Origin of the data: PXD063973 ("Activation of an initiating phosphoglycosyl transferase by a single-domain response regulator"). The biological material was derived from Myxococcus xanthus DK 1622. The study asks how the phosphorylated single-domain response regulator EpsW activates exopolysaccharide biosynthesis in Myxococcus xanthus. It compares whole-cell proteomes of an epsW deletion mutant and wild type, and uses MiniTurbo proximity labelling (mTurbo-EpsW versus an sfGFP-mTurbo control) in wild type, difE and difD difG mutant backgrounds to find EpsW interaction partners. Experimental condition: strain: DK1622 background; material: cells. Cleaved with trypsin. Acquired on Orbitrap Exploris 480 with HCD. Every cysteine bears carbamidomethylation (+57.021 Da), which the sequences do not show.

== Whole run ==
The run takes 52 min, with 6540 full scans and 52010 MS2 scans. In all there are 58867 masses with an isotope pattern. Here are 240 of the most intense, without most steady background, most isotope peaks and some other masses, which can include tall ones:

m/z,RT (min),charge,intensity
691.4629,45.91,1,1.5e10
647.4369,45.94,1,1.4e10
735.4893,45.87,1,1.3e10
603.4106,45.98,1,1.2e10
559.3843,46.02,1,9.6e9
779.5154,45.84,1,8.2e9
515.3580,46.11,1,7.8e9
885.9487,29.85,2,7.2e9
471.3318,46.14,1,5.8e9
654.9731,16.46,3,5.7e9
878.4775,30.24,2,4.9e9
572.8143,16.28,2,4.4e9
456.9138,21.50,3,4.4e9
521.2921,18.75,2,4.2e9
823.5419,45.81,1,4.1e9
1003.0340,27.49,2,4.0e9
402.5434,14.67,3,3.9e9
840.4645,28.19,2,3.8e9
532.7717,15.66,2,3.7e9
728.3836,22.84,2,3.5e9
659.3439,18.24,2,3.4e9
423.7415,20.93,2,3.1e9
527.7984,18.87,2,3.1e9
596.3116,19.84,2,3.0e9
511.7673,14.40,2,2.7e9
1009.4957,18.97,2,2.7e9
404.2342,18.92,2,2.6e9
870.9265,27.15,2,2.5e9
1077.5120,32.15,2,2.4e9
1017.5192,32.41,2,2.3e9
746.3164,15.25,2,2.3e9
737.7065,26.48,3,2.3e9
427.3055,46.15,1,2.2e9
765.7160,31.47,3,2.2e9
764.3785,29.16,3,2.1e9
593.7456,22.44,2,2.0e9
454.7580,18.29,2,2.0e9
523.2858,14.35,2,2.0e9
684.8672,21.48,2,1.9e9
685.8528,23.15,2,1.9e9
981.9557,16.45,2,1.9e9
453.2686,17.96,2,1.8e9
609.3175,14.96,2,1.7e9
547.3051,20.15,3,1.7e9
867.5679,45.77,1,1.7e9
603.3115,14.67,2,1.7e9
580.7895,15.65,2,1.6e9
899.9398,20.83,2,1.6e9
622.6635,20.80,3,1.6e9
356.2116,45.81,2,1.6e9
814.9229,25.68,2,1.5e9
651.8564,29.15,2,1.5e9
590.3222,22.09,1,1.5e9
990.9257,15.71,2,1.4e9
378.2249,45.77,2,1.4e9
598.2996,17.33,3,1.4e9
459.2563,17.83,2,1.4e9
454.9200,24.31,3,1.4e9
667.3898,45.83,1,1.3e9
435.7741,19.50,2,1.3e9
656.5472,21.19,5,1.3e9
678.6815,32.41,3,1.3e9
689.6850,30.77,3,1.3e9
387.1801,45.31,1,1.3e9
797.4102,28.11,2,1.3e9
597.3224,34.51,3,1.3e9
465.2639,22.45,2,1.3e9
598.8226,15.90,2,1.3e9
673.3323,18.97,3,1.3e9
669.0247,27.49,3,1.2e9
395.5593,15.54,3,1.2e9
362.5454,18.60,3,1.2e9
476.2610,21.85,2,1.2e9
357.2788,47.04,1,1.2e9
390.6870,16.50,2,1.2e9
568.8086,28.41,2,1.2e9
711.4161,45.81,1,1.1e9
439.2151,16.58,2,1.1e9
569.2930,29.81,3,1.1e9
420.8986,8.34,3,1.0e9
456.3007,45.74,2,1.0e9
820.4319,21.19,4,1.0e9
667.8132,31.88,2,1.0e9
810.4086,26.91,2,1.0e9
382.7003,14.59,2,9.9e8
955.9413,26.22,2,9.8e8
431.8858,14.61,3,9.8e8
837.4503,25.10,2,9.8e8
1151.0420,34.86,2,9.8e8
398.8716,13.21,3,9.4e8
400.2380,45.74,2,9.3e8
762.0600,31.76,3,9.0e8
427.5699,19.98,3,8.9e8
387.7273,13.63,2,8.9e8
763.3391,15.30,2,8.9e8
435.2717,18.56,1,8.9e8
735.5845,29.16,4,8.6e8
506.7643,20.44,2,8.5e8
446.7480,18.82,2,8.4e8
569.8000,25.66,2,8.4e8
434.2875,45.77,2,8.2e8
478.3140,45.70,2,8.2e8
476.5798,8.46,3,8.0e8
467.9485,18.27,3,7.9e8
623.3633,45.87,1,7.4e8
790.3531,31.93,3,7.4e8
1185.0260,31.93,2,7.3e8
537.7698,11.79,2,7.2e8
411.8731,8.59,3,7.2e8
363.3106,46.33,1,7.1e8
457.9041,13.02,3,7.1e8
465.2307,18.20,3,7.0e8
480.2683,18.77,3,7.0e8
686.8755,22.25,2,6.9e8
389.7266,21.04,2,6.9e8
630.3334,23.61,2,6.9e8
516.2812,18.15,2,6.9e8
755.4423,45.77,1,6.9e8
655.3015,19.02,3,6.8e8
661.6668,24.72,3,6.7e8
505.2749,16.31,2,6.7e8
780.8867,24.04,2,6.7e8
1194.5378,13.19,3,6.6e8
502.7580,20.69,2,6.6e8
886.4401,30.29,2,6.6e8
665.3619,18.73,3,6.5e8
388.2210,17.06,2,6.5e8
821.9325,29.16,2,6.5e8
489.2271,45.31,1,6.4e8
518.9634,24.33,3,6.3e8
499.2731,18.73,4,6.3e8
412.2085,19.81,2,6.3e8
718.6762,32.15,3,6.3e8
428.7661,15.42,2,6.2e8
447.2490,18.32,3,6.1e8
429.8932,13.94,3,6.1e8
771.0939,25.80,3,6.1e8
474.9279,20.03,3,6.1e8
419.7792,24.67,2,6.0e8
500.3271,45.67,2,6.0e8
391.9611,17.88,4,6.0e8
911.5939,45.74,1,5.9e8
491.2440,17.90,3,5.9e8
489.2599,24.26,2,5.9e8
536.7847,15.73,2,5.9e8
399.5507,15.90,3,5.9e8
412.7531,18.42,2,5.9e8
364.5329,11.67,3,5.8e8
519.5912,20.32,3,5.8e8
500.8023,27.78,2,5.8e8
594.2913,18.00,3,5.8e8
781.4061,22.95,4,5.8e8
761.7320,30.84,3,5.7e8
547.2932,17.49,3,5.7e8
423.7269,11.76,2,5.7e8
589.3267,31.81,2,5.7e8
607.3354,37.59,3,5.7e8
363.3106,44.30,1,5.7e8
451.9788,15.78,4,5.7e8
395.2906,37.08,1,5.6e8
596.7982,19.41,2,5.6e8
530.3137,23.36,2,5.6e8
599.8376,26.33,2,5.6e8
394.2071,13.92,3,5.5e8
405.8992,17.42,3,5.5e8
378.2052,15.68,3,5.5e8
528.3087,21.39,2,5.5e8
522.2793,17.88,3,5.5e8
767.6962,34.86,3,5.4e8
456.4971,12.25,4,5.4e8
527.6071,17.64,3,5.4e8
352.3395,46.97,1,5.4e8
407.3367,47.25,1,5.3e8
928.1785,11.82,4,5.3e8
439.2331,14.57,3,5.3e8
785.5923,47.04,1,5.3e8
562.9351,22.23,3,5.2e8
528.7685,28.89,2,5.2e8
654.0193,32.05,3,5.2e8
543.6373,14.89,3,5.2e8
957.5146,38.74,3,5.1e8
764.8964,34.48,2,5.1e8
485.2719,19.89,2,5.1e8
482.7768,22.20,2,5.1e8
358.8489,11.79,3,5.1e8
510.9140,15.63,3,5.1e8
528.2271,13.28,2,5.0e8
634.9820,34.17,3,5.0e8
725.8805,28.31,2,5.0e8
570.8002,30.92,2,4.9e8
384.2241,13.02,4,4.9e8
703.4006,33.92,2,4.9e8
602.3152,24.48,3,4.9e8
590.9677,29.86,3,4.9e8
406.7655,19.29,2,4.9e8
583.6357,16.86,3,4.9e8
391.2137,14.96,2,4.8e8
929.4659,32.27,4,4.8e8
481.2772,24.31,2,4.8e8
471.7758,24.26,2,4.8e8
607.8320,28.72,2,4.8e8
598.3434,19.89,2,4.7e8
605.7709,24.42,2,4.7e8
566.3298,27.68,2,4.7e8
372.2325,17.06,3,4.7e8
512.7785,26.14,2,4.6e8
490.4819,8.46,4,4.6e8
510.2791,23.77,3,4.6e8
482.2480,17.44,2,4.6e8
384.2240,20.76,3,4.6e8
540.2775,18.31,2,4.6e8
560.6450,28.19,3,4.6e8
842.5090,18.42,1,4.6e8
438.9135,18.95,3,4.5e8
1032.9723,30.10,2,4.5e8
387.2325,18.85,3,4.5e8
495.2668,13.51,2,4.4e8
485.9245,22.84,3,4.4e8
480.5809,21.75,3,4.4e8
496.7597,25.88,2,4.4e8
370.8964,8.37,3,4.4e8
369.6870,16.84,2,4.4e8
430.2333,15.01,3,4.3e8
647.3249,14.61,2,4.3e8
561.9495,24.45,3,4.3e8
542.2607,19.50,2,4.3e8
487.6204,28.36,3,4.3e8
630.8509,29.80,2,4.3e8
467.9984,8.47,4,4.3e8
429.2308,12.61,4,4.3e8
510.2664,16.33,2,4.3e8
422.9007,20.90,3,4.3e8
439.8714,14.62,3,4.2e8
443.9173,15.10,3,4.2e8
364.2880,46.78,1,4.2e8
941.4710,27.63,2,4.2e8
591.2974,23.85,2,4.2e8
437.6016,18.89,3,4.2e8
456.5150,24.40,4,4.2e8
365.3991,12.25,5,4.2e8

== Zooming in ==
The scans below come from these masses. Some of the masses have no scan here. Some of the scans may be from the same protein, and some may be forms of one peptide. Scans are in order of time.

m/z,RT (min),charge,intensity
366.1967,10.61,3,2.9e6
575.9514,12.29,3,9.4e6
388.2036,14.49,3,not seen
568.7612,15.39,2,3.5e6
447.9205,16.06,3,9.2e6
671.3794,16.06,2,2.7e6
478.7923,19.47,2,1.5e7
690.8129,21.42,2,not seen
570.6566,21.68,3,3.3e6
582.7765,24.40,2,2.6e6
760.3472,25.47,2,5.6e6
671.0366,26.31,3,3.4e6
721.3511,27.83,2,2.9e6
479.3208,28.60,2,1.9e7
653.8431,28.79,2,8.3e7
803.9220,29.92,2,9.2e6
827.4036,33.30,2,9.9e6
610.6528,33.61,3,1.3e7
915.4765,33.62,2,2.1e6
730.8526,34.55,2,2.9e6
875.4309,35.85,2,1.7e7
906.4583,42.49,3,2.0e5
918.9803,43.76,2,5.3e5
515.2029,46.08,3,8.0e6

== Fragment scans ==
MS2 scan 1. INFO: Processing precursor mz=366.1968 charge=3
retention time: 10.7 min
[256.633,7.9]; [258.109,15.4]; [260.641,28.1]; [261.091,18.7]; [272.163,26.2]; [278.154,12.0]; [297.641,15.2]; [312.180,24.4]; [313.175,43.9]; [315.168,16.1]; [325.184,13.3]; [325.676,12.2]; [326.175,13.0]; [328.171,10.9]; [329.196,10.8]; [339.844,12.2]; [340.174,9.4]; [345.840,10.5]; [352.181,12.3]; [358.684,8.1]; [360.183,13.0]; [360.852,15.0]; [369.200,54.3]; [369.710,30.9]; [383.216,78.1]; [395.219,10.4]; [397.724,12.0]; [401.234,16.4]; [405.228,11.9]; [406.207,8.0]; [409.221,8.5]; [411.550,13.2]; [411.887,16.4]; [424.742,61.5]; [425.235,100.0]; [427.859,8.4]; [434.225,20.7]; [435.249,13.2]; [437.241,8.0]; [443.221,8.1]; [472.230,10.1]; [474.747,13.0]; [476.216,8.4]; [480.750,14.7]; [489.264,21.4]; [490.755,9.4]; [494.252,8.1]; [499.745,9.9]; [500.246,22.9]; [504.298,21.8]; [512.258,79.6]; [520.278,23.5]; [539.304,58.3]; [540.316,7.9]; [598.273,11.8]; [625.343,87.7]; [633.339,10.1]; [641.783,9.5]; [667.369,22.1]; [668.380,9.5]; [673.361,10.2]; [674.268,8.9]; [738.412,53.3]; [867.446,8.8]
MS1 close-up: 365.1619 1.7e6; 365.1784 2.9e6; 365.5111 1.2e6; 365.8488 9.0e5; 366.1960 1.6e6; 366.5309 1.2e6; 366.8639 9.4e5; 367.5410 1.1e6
Proposed sequence: TEQIIEHAR (0.98)
Source protein: HTH HARE-type domain-containing protein (MXAN_4155, Q1D4U3)
Fragment annotation:
256.633	y4++
258.109	EQ internal
313.175	y5++
383.216	y3
424.742	y7-H2O++
425.235	y7-NH3++
489.264	y8-H2O++
494.252	y4-H2O
512.258	y4
625.343	y5
Probably co-isolated: RGNHEVMVR (3+, m/z 366.53): b3 328.171, y3 405.228, y4 504.298, y5 633.339

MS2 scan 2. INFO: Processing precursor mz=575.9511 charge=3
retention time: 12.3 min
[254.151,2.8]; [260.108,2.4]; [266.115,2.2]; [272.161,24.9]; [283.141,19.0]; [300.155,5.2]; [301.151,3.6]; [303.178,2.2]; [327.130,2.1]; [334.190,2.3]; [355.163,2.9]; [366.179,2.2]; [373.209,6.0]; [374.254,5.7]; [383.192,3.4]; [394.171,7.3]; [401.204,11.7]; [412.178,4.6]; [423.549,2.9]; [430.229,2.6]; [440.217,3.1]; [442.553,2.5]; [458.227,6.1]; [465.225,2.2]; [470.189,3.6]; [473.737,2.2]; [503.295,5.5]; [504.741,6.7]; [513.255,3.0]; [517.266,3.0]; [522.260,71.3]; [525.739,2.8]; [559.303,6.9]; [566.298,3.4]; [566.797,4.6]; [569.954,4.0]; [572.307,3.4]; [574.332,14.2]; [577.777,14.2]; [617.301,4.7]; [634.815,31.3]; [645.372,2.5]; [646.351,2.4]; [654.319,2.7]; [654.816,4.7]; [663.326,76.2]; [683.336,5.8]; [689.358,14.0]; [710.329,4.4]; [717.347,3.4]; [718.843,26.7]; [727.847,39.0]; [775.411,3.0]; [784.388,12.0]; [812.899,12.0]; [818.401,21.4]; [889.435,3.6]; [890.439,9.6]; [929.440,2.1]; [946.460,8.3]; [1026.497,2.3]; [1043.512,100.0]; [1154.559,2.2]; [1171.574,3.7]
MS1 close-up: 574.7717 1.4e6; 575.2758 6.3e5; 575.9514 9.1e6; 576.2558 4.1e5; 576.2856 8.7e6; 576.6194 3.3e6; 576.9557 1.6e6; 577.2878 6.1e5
Proposed sequence: TGLEGPQPQEDAEAKR (0.99)
Source protein: Glutamine synthetase (glnA, Q1DDV0)
Fragment annotation:
254.151	b3-H2O
272.161	b3
283.141	GPQ internal
300.155	GLE internal
355.163	PQE internal
373.209	a4
374.254	y3
383.192	b4-H2O
401.204	b4
430.229	a5
440.217	b5-H2O
458.227	b5
465.225	y8-NH3++
470.189	PQED internal
473.737	y8++
503.295	y4
513.255	y9-H2O++
522.260	y9++
569.954	p-H2O+++
574.332	y5
577.777	y10-NH3++
634.815	y11++
654.319	y12-H2O++
654.816	y12-NH3++
663.326	y12++
683.336	b7
689.358	y6
718.843	y13-H2O++
727.847	y13++
784.388	y14++
812.899	y15++
818.401	y7
890.439	b9-H2O
929.440	y8-NH3
946.460	y8
1043.512	y9
1171.574	y10

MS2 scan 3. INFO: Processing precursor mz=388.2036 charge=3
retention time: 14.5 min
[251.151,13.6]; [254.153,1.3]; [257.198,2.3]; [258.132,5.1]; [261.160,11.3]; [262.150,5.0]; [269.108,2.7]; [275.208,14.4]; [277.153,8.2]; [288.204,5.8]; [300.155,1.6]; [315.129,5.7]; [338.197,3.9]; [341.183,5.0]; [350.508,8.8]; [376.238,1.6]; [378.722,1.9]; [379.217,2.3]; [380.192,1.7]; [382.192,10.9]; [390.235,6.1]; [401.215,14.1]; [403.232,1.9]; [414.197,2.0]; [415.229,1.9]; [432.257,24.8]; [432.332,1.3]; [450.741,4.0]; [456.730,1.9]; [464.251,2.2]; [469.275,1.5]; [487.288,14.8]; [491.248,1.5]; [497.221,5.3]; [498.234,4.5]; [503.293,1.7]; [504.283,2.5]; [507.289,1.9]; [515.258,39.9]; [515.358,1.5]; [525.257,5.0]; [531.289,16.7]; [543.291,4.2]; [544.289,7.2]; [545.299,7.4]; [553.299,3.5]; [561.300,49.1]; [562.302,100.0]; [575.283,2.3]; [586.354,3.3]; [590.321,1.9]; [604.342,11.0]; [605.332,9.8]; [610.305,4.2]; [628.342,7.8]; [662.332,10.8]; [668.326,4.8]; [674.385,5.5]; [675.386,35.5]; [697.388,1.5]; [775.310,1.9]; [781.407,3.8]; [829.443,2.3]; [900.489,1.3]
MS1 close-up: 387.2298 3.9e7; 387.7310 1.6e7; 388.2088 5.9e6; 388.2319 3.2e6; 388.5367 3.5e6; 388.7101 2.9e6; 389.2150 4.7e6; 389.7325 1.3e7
Proposed sequence: LHMLDYDKK (0.90)
Source protein: Glutamine synthetase (glnA, Q1DDV0)
Fragment annotation:
251.151	b2
257.198	y2-H2O
275.208	y2
277.153	y4++
350.508	y8+++
382.192	b3
390.235	y3
456.730	y7++
525.257	y8++
553.299	y4
610.305	b5
668.326	y5
781.407	y6

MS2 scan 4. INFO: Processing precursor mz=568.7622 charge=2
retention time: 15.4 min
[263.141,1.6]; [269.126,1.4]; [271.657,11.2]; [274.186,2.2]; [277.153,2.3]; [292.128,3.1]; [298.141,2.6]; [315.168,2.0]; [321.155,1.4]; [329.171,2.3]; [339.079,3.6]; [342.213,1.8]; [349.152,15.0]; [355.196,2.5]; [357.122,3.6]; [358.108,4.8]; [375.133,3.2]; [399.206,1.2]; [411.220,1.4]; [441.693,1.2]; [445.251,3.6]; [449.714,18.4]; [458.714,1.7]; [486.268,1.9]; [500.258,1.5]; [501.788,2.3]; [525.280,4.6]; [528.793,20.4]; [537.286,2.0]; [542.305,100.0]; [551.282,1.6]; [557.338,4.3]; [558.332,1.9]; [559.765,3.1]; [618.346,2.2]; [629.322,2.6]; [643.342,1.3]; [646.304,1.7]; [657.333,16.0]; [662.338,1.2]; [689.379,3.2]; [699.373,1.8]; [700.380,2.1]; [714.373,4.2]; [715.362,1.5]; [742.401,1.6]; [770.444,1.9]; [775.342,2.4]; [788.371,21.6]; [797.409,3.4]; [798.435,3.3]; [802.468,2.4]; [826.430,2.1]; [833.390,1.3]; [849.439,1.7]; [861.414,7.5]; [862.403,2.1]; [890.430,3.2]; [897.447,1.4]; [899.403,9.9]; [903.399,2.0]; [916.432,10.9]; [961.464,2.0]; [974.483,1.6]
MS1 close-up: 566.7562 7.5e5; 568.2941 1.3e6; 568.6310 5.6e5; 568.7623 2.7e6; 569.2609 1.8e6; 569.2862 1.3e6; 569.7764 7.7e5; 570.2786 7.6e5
Proposed sequence: GYQMDPGNVR (0.99)
Source protein: Delta-aminolevulinic acid dehydratase (hemB, Q1D4Z5)
Fragment annotation:
263.141	y5-NH3++
269.126	PGN internal
271.657	y5++
274.186	y2
292.128	YQ internal
321.155	a3
329.171	y6++
349.152	b3
375.133	QMD internal
445.251	y4
449.714	y8-H2O++
458.714	y8++
525.280	y5-NH3
542.305	y5
559.765	p-H2O++
657.333	y6
788.371	y7
899.403	y8-NH3
916.432	y8

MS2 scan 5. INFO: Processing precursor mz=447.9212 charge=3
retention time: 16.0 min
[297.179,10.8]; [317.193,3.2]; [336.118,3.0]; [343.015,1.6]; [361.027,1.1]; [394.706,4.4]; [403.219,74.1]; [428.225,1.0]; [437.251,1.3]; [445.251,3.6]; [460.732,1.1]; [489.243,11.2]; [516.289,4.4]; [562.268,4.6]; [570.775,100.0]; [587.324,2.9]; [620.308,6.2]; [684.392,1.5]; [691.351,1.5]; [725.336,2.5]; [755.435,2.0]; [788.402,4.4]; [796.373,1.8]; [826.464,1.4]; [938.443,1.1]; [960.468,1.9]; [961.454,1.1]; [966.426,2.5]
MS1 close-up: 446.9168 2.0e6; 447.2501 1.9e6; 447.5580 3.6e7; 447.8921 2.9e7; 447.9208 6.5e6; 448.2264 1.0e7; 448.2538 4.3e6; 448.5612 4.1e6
Proposed sequence: LKLEEAAAAQAAR (0.90)
Source protein: FHA domain protein (MXAN_2001, Q1DAT7)
Fragment annotation:
317.193	y3
428.225	y4-NH3
445.251	y4
516.289	y5
587.324	y6
684.392	b6
755.435	b7
826.464	b8

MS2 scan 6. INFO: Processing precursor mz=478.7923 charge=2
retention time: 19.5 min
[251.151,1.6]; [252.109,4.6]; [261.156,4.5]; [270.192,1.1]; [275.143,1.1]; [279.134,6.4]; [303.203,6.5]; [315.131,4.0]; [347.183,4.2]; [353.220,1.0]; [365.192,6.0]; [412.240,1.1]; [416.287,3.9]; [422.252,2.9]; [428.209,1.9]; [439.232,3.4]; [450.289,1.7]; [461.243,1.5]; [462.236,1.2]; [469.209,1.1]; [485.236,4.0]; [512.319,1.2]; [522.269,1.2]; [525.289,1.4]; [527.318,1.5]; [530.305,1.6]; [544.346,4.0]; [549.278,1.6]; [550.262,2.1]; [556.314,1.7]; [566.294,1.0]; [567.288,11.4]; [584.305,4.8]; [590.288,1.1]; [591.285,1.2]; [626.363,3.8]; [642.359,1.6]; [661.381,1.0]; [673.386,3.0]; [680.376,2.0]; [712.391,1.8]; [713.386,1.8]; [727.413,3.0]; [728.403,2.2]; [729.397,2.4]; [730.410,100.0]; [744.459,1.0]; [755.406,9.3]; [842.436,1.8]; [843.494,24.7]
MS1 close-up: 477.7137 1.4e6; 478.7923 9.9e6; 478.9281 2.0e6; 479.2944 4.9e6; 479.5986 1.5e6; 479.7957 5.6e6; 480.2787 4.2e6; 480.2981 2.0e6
Proposed sequence: LAVEAAAALK (0.70)
Source protein: Polymerase/histidinol phosphatase N-terminal domain-containing protein (MXAN_3697, Q1D639), if the peptide is right
Fragment annotation:
422.252	y9++
527.318	y6-NH3
544.346	y6
673.386	y7
843.494	y9

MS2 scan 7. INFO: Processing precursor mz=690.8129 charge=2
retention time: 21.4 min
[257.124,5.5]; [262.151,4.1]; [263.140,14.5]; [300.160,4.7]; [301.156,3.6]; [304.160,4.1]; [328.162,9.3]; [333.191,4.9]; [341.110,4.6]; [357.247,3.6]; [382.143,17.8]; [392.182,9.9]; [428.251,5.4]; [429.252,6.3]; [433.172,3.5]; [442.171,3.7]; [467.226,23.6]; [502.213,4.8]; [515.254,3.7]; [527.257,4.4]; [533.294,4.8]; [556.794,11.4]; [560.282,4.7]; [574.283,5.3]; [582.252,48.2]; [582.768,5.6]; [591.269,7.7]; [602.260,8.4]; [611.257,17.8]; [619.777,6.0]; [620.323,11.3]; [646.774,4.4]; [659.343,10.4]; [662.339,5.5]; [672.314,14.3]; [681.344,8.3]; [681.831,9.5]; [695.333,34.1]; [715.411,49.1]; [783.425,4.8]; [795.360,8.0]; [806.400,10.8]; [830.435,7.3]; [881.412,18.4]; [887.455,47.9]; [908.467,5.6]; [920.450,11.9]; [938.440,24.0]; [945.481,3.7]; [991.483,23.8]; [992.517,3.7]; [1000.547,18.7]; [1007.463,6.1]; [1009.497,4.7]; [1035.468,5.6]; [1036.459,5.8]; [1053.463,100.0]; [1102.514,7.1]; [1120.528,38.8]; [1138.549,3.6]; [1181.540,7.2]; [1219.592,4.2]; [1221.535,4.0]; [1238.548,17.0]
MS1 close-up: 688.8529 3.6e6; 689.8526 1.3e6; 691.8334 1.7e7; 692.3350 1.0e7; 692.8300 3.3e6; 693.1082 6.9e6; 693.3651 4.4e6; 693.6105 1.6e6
Proposed sequence: AAGQN(deam)GWIDYER (0.99)
Source protein: Delta-aminolevulinic acid dehydratase (hemB, Q1D4Z5)
Fragment annotation:
257.124	AGQ internal
304.160	y2
328.162	b4
392.182	IDY internal
467.226	y3
582.252	y4
591.269	y9++
611.257	y10-NH3++
619.777	y10++
646.774	y11-NH3++
695.333	y5
881.412	y6
938.440	y7
1035.468	y8-H2O
1053.463	y8
1181.540	y9
1221.535	y10-NH3
1238.548	y10

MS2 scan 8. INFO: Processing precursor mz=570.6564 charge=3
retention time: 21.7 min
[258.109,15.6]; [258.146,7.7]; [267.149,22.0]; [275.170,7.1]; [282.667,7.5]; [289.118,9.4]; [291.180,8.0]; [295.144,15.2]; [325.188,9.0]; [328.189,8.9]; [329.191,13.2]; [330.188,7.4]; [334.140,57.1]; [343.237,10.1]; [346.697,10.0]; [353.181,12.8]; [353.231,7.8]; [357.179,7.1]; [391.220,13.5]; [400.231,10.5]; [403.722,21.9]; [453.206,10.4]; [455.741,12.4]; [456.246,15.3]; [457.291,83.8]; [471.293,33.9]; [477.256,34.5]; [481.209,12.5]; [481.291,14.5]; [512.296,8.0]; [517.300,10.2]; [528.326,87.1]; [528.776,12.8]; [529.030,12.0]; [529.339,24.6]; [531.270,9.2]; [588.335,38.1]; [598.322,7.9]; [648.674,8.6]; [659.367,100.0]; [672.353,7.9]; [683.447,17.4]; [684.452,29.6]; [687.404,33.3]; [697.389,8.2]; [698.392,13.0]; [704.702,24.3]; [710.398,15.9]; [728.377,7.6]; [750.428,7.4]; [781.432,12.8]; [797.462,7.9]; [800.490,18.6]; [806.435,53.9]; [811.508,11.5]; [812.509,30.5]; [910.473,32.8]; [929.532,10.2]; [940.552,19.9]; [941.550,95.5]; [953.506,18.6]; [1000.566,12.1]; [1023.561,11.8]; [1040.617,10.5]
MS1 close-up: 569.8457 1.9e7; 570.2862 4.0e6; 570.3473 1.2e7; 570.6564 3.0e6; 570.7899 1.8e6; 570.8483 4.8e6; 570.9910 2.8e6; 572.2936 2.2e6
Proposed sequence: RPVQTQAELVAELQK (0.99)
Source protein: Polymerase/histidinol phosphatase N-terminal domain-containing protein (MXAN_3697, Q1D639)
Fragment annotation:
258.146	y2-NH3
275.170	y2
282.667	b5-H2O++
325.188	PVQ internal
346.697	b6-H2O++
353.231	b3
391.220	b7++
455.741	b8++
481.291	b4
517.300	y4
588.335	y5
687.404	y6
710.398	b6
781.432	b7
800.490	y7
910.473	b8
929.532	y8
1000.566	y9
1023.561	b9
Probably co-isolated: VVEQIVGAVPK (2+, m/z 569.85): b3 328.189, y3 343.237, b4 456.246, y5 471.293, y7 683.447, y8 811.508, y9 940.552

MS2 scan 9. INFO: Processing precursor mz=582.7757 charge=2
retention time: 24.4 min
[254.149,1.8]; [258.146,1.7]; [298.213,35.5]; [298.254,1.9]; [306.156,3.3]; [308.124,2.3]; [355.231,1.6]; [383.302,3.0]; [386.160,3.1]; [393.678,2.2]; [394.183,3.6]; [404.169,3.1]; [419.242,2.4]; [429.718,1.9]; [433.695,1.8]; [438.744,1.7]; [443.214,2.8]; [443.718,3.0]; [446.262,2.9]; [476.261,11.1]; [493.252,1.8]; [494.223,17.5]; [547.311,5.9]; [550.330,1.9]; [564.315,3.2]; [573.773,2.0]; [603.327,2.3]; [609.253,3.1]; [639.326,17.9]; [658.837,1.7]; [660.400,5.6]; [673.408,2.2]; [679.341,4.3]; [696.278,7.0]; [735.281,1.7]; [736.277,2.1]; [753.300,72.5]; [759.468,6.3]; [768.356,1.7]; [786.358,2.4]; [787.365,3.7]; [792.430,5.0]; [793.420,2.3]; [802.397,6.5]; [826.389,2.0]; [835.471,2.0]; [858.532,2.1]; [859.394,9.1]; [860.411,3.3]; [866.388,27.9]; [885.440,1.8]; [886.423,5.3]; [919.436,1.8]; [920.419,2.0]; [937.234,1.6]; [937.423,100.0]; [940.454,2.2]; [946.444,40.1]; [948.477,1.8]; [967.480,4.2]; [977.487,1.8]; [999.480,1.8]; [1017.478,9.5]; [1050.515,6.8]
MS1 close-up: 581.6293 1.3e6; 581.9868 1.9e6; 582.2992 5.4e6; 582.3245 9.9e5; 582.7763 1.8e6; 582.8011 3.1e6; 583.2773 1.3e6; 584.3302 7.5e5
Proposed sequence: FASGYYGPFR (0.99)
Source protein: Delta-aminolevulinic acid dehydratase (hemB, Q1D4Z5)
Fragment annotation:
308.124	SGY internal
419.242	y3
476.261	y4
573.773	p-H2O++
639.326	y5
802.397	y6
946.444	y8
999.480	y9-H2O
1017.478	y9
Probably co-isolated: IIAIGSDGMMR (2+, m/z 582.30): b3 298.213, y4 494.223, y5 609.253, y6 696.278, y7 753.300, y8 866.388, y9 937.423, y10 1050.515

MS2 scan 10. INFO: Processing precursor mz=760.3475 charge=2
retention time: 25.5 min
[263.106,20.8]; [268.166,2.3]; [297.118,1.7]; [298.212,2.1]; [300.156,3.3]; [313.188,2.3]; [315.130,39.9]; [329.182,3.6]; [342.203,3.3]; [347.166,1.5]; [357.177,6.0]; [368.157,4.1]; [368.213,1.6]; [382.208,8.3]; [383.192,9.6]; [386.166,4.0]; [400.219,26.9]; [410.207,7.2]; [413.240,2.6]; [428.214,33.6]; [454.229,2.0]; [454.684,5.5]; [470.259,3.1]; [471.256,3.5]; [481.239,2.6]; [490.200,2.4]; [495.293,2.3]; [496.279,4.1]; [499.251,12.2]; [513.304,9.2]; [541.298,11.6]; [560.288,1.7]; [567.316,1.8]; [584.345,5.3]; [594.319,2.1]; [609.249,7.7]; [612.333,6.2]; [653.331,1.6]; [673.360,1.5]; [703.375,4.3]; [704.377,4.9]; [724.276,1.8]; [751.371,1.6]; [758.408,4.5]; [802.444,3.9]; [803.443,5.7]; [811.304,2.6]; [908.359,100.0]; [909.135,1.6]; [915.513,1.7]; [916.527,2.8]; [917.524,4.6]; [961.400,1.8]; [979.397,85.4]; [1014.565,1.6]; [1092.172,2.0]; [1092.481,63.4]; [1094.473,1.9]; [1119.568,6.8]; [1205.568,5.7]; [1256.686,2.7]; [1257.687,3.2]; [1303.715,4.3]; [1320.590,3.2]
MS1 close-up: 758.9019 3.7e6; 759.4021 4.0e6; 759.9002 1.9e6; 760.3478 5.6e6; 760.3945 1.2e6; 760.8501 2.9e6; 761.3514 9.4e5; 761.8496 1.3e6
Proposed sequence: AGADIIAPSDMMDGR (0.99)
Source protein: Delta-aminolevulinic acid dehydratase (hemB, Q1D4Z5)
Fragment annotation:
297.118	b4-H2O
298.212	IIA internal
300.156	ADI internal
315.130	b4
342.203	DII internal
347.166	y3
357.177	GADI internal
400.219	a5
410.207	b5-H2O
413.240	ADII internal
428.214	b5
454.684	y8++
490.200	y9++
513.304	a6
541.298	b6
594.319	b7-H2O
609.249	y5
612.333	b7
724.276	y6
811.304	y7
908.359	y8
979.397	y9
1092.481	y10
1205.568	y11
1320.590	y12

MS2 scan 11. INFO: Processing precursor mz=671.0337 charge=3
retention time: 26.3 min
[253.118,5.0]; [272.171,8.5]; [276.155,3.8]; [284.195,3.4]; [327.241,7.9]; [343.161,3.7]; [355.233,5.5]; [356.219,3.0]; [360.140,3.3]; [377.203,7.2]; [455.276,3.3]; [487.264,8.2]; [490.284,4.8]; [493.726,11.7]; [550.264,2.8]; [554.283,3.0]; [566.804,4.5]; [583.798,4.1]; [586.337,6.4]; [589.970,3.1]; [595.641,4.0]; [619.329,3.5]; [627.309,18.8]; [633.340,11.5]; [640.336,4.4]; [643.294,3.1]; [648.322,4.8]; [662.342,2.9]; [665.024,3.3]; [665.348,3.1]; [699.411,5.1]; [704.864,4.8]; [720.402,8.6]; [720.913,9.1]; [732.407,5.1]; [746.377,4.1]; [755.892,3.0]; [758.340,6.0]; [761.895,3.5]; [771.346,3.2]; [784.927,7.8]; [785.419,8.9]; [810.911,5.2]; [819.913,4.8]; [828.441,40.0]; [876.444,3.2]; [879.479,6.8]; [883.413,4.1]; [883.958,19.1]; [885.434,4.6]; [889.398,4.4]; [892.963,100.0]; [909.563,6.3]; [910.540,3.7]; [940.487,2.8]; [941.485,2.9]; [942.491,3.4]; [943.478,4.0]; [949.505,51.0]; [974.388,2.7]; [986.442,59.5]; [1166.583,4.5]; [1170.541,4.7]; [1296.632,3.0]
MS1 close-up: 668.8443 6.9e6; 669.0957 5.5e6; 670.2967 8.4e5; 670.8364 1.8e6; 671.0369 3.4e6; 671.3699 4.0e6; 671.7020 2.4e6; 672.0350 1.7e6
Proposed sequence: ILESEGRPLHFLEITEK (0.99)
Source protein: HTH HARE-type domain-containing protein (MXAN_4155, Q1D4U3)
Fragment annotation:
276.155	y2
356.219	b3
377.203	y3
490.284	y4
554.283	b5-H2O
566.804	b10++
595.641	y15+++
619.329	y5
633.340	y16+++
640.336	b11++
665.024	p-H2O+++
665.348	p-NH3+++
720.402	y12++
732.407	y6
784.927	y13++
785.419	b7
828.441	y14++
879.479	y7
883.958	y15-H2O++
892.963	y15++
940.487	y16-H2O++
949.505	y16++

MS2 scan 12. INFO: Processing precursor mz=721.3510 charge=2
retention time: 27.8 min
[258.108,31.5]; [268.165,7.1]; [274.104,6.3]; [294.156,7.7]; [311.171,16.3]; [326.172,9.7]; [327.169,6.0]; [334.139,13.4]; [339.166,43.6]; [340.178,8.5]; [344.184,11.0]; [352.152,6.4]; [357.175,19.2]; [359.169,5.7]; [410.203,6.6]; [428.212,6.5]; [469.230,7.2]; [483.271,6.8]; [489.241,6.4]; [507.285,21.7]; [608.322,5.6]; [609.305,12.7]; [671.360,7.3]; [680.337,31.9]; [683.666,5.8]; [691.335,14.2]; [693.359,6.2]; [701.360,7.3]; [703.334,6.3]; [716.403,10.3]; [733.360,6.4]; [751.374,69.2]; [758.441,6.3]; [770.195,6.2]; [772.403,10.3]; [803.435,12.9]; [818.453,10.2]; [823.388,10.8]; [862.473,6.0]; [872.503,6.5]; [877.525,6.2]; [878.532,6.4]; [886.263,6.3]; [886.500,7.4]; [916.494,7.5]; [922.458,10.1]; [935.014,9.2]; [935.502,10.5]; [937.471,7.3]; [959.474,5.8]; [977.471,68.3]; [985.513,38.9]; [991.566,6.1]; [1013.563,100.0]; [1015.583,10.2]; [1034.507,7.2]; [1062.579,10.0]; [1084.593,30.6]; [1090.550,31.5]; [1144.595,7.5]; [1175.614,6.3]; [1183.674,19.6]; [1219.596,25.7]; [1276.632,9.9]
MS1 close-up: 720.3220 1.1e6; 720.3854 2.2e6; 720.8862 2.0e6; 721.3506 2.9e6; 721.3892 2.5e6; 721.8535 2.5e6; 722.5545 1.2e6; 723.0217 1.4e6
Proposed sequence: DGTVVHAAPEIEGF (0.99)
Source protein: Glutamine synthetase (glnA, Q1DDV0)
Fragment annotation:
274.104	b3
334.139	y3-H2O
352.152	y3
469.230	PEIE internal
489.241	b10++
609.305	b6
680.337	b7
691.335	y6
733.360	b8-H2O
751.374	b8
977.471	b10
1090.550	b11
1219.596	b12
1276.632	b13

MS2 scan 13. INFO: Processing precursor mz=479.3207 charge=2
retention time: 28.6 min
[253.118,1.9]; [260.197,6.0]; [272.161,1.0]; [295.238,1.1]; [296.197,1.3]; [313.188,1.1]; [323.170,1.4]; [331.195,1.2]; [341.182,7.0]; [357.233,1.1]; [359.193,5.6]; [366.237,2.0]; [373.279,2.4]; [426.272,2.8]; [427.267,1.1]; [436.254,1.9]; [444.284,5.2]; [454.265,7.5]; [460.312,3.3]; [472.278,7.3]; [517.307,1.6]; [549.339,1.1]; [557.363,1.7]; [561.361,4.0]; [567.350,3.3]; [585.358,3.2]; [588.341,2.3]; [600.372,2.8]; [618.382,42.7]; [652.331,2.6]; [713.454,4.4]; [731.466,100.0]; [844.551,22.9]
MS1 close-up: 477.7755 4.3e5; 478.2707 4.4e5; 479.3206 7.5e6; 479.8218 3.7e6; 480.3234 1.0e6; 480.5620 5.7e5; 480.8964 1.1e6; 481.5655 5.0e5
Proposed sequence: ILIGTSILK (0.98)
Source protein: FHA domain protein (MXAN_2001, Q1DAT7)
Fragment annotation:
260.197	y2
272.161	IGT internal
357.233	y7-H2O++
359.193	IGTS internal
366.237	y7++
373.279	y3
460.312	y4
557.363	a6
561.361	y5
567.350	b6-H2O
585.358	b6
600.372	y6-H2O
618.382	y6
713.454	y7-H2O
731.466	y7
844.551	y8

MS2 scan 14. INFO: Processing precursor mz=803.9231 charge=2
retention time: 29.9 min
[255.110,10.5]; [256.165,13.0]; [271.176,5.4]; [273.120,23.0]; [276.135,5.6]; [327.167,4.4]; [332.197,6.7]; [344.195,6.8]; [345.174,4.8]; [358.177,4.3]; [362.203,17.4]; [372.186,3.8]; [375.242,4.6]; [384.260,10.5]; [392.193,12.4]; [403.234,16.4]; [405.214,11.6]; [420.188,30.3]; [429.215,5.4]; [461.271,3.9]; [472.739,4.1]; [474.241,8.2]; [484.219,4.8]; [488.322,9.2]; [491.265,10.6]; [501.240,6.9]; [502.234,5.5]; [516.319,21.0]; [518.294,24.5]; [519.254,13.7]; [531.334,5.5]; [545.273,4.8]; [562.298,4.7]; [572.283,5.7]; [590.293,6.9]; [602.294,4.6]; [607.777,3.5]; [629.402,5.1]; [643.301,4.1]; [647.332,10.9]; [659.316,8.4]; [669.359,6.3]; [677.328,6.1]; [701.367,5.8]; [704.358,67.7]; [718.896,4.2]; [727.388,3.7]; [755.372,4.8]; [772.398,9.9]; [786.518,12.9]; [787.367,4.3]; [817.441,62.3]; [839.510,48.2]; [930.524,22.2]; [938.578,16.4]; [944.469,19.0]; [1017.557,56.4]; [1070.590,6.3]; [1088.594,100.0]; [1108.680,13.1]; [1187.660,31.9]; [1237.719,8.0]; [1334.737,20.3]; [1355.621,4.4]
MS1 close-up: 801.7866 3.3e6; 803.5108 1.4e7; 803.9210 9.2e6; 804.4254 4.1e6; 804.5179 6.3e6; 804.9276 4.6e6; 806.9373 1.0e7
Proposed sequence: GSQFVASILGEGVQSK (0.99)
Source protein: Glutamine synthetase (glnA, Q1DDV0)
Fragment annotation:
255.110	b3-H2O
273.120	b3
276.135	QF internal
344.195	y3-H2O
345.174	y3-NH3
362.203	y3
372.186	GVQS internal
392.193	a4
405.214	FVAS internal
420.188	b4
461.271	y4
491.265	a5
502.234	b5-NH3
518.294	y5
519.254	b5
562.298	a6
572.283	b6-H2O
590.293	b6
647.332	y6
659.316	b7-H2O
677.328	b7
704.358	y7
772.398	b8-H2O
817.441	y8
930.524	y9
1017.557	y10
1070.590	y11-H2O
1088.594	y11
1187.660	y12
1334.737	y13

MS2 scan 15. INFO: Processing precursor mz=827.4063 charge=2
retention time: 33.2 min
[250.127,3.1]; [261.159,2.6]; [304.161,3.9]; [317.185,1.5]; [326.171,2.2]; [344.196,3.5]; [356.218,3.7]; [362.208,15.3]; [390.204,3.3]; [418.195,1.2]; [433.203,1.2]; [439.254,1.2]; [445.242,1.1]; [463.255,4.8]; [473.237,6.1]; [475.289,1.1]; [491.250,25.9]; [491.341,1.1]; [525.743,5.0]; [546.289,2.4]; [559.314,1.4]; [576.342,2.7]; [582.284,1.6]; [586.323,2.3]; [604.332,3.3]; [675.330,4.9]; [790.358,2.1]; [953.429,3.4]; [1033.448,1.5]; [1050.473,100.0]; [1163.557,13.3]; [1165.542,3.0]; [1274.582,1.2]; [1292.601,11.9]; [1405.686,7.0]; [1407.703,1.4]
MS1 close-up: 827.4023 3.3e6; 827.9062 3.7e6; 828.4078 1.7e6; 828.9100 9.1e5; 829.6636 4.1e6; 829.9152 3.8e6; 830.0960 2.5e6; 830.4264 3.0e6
Proposed sequence: TFLEIPYDELEER (0.99)
Source protein: Glutamine synthetase (glnA, Q1DDV0)
Fragment annotation:
261.159	FL internal
304.161	y2
344.196	b3-H2O
356.218	LEI internal
362.208	b3
390.204	FLE internal
433.203	y3
463.255	a4
473.237	b4-H2O
491.250	b4
525.743	y8++
546.289	y4
576.342	a5
582.284	y9++
586.323	b5-H2O
604.332	b5
675.330	y5
790.358	y6
953.429	y7
1033.448	y8-NH3
1050.473	y8
1163.557	y9
1274.582	y10-H2O
1292.601	y10
1405.686	y11

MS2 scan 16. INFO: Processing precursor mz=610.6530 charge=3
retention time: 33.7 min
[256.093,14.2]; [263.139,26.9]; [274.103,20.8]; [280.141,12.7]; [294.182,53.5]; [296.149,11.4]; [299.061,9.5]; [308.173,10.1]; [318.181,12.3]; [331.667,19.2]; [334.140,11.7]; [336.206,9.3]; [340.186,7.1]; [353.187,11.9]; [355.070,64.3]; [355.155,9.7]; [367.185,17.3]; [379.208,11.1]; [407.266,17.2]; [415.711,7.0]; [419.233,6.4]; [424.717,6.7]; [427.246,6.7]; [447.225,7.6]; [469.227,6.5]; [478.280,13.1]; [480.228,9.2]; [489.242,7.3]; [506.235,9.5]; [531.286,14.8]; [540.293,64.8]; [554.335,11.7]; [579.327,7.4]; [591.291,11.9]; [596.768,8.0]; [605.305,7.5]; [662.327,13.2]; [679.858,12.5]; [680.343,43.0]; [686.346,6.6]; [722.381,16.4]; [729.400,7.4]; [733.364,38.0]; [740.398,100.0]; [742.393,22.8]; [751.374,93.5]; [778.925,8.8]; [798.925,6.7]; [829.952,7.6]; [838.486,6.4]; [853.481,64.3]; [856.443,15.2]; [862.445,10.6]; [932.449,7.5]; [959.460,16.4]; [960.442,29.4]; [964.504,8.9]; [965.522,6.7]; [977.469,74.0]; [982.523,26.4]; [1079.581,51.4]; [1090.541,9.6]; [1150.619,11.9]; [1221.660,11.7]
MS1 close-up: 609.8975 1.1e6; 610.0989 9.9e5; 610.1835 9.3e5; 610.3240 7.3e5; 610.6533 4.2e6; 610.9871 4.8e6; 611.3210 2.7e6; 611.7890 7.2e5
Compared with scan 12, this peptide measures about 388.25 Da heavier. The peaks in common include that scan's b3, b7, b8, b10, b10++ and b11. Moved by the same mass: scan 12's y3 to 740.398 (y6 here), y6 to 1079.581 (y9 here).
Proposed sequence: DGTVVHAAPEIEGFLFK (0.99)
Source protein: Glutamine synthetase (glnA, Q1DDV0)
Fragment annotation:
256.093	b3-H2O
274.103	b3
280.141	HAA internal
294.182	y2
296.149	b6-H2O++
308.173	VHA internal
318.181	GFL internal
331.667	b7-H2O++
334.140	EGF internal
340.186	PEI internal
367.185	b8-H2O++
379.208	VHAA internal
407.266	y3
415.711	b9-H2O++
424.717	b9++
427.246	y7++
447.225	IEGF internal
469.227	PEIE internal
480.228	b10-H2O++
489.242	b10++
531.286	y9-H2O++
540.293	y9++
554.335	y4
591.291	b6-H2O
662.327	b7-H2O
679.858	y12++
680.343	b7
722.381	y6-H2O
729.400	y13++
733.364	b8-H2O
740.398	y6
751.374	b8
778.925	y14++
853.481	y7
959.460	b10-H2O
964.504	y8-H2O
977.469	b10
982.523	y8
1079.581	y9
1090.541	b11
1150.619	y10
1221.660	y11

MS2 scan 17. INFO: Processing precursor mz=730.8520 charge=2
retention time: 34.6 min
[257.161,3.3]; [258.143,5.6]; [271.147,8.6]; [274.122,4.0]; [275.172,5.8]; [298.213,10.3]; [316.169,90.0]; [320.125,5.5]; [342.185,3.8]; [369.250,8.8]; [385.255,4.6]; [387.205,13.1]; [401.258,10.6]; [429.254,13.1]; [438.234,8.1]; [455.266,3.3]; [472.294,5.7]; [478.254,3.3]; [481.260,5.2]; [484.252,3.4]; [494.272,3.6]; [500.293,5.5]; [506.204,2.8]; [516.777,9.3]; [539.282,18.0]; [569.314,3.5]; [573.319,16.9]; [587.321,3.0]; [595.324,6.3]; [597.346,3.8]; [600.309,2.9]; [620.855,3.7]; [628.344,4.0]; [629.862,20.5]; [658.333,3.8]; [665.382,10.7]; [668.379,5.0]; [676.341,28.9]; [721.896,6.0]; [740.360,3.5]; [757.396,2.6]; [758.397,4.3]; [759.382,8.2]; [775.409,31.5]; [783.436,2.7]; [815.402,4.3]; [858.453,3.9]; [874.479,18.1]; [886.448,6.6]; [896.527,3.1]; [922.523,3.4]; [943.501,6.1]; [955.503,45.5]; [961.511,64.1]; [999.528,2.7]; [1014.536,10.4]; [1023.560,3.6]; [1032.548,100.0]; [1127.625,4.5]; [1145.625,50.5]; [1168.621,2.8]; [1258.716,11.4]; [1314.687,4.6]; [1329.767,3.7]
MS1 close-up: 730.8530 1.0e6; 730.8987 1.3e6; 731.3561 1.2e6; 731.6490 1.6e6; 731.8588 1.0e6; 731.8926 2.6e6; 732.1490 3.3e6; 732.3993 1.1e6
Proposed sequence: GDFWPVMAGDLPR (0.90)
Source protein: Polymerase/histidinol phosphatase N-terminal domain-containing protein (MXAN_3697, Q1D639)
Fragment annotation:
320.125	b3
385.255	y3
478.254	y9++
506.204	b4
628.344	y6
759.382	y7
858.453	y8
955.503	y9

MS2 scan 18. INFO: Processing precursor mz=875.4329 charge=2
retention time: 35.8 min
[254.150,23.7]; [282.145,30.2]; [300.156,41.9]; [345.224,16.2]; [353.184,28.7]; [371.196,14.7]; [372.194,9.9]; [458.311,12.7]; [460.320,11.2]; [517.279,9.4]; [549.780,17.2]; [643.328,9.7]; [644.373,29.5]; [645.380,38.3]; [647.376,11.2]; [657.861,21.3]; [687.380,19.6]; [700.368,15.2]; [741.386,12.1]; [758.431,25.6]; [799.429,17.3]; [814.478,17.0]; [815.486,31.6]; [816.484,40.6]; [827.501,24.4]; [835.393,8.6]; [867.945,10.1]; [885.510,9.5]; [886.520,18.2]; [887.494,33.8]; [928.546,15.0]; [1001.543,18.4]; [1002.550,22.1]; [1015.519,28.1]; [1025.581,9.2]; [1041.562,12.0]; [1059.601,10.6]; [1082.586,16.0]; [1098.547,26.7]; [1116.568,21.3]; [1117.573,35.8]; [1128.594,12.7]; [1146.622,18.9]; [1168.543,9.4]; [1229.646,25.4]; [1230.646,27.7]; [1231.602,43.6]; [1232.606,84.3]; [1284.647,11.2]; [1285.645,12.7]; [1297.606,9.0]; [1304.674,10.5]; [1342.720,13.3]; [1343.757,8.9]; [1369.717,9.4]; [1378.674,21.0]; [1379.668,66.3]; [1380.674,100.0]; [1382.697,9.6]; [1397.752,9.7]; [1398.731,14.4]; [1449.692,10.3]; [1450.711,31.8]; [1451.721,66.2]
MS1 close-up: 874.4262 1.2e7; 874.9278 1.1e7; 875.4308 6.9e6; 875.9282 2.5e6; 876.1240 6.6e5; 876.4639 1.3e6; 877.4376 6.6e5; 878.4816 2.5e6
Proposed sequence: no confident match
Several fragments fit a peptide of similar m/z: EGIAFDDDAGLGELLGR (2+, m/z 874.43): b3 300.156, y3 345.224, b4 371.196, y4 458.311, y6 644.373, y8 814.478, y9 885.510

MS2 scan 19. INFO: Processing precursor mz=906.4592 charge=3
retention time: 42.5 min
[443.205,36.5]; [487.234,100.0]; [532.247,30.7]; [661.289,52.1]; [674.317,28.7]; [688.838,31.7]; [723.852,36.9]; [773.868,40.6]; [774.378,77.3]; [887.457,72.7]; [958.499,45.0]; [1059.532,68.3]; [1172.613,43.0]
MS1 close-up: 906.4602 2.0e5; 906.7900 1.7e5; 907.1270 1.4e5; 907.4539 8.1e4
Proposed sequence: VKELCAEDTTVEAVLTALLEDNQR (0.90)
Source protein: HTH HARE-type domain-containing protein (MXAN_4155, Q1D4U3)
Fragment annotation:
532.247	y4
661.289	y5
723.852	b13++
774.378	y6
887.457	y7
958.499	y8
1059.532	y9
1172.613	y10

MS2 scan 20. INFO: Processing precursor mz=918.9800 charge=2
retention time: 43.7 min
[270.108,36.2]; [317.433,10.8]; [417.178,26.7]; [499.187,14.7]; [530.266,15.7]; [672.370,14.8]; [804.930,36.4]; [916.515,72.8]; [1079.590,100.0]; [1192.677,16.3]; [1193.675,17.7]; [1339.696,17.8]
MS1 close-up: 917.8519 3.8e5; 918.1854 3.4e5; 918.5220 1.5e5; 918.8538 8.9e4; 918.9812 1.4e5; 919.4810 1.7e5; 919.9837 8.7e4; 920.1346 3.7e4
Proposed sequence: LDPGDFIYPLFVVEGR (0.90)
Source protein: Delta-aminolevulinic acid dehydratase (hemB, Q1D4Z5)
Fragment annotation:
270.108	DPG internal
417.178	PGDF internal
804.930	y14++
916.515	y8
1079.590	y9
1192.677	y10
1193.675	y10 iso1

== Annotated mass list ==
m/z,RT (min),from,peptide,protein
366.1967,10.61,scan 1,TEQIIEHAR,HTH HARE-type domain-containing protein (Q1D4U3)
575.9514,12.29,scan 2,TGLEGPQPQEDAEAKR,glnA
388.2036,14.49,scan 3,LHMLDYDKK,glnA
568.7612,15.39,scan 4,GYQMDPGNVR,hemB
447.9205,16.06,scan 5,LKLEEAAAAQAAR,FHA domain protein (Q1DAT7)
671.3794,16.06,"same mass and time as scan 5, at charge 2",LKLEEAAAAQAAR,FHA domain protein (Q1DAT7)
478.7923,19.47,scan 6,LAVEAAAALK (uncertain),"Polymerase/histidinol phosphatase N-terminal domain-containing protein (Q1D639), if the peptide is right"
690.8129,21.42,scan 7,AAGQN(deam)GWIDYER,hemB
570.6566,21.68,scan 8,RPVQTQAELVAELQK,Polymerase/histidinol phosphatase N-terminal domain-containing protein (Q1D639)
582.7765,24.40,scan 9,FASGYYGPFR,hemB
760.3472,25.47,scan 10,AGADIIAPSDMMDGR,hemB
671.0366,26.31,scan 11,ILESEGRPLHFLEITEK,HTH HARE-type domain-containing protein (Q1D4U3)
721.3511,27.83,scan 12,DGTVVHAAPEIEGF,glnA
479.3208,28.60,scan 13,ILIGTSILK,FHA domain protein (Q1DAT7)
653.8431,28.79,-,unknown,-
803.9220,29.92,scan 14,GSQFVASILGEGVQSK,glnA
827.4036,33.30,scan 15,TFLEIPYDELEER,glnA
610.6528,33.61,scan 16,DGTVVHAAPEIEGFLFK,glnA
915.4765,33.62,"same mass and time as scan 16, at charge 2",DGTVVHAAPEIEGFLFK,glnA
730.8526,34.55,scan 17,GDFWPVMAGDLPR,Polymerase/histidinol phosphatase N-terminal domain-containing protein (Q1D639)
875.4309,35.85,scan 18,unknown,-
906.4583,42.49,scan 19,VKELCAEDTTVEAVLTALLEDNQR,HTH HARE-type domain-containing protein (Q1D4U3)
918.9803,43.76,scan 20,LDPGDFIYPLFVVEGR,hemB
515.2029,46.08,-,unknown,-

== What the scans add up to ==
- Scans 1, 11 and 19: 3 peptides of HTH HARE-type domain-containing protein (MXAN_4155, Q1D4U3). These scans cover residues 10-26 and 159-191 of its 807 residues.
- Scans 2, 3, 12, 14, 15 and 16: 6 peptides of Glutamine synthetase (glnA, Q1DDV0). These scans cover residues 8-20, 65-73, 155-171, 390-405 and 424-439 of its 479 residues.
- Scans 4, 7, 9, 10 and 20: 5 peptides of Delta-aminolevulinic acid dehydratase (hemB, Q1D4Z5). These scans cover residues 39-54, 170-184, 209-218, 232-241 and 295-306 of its 335 residues.
- Scans 5 and 13: 2 peptides of FHA domain protein (MXAN_2001, Q1DAT7). These scans cover residues 89-97 and 115-127 of its 312 residues.
- Scans 8 and 17: 2 peptides of Polymerase/histidinol phosphatase N-terminal domain-containing protein (MXAN_3697, Q1D639). These scans cover residues 188-215 of its 242 residues. Scan 6 may belong here too.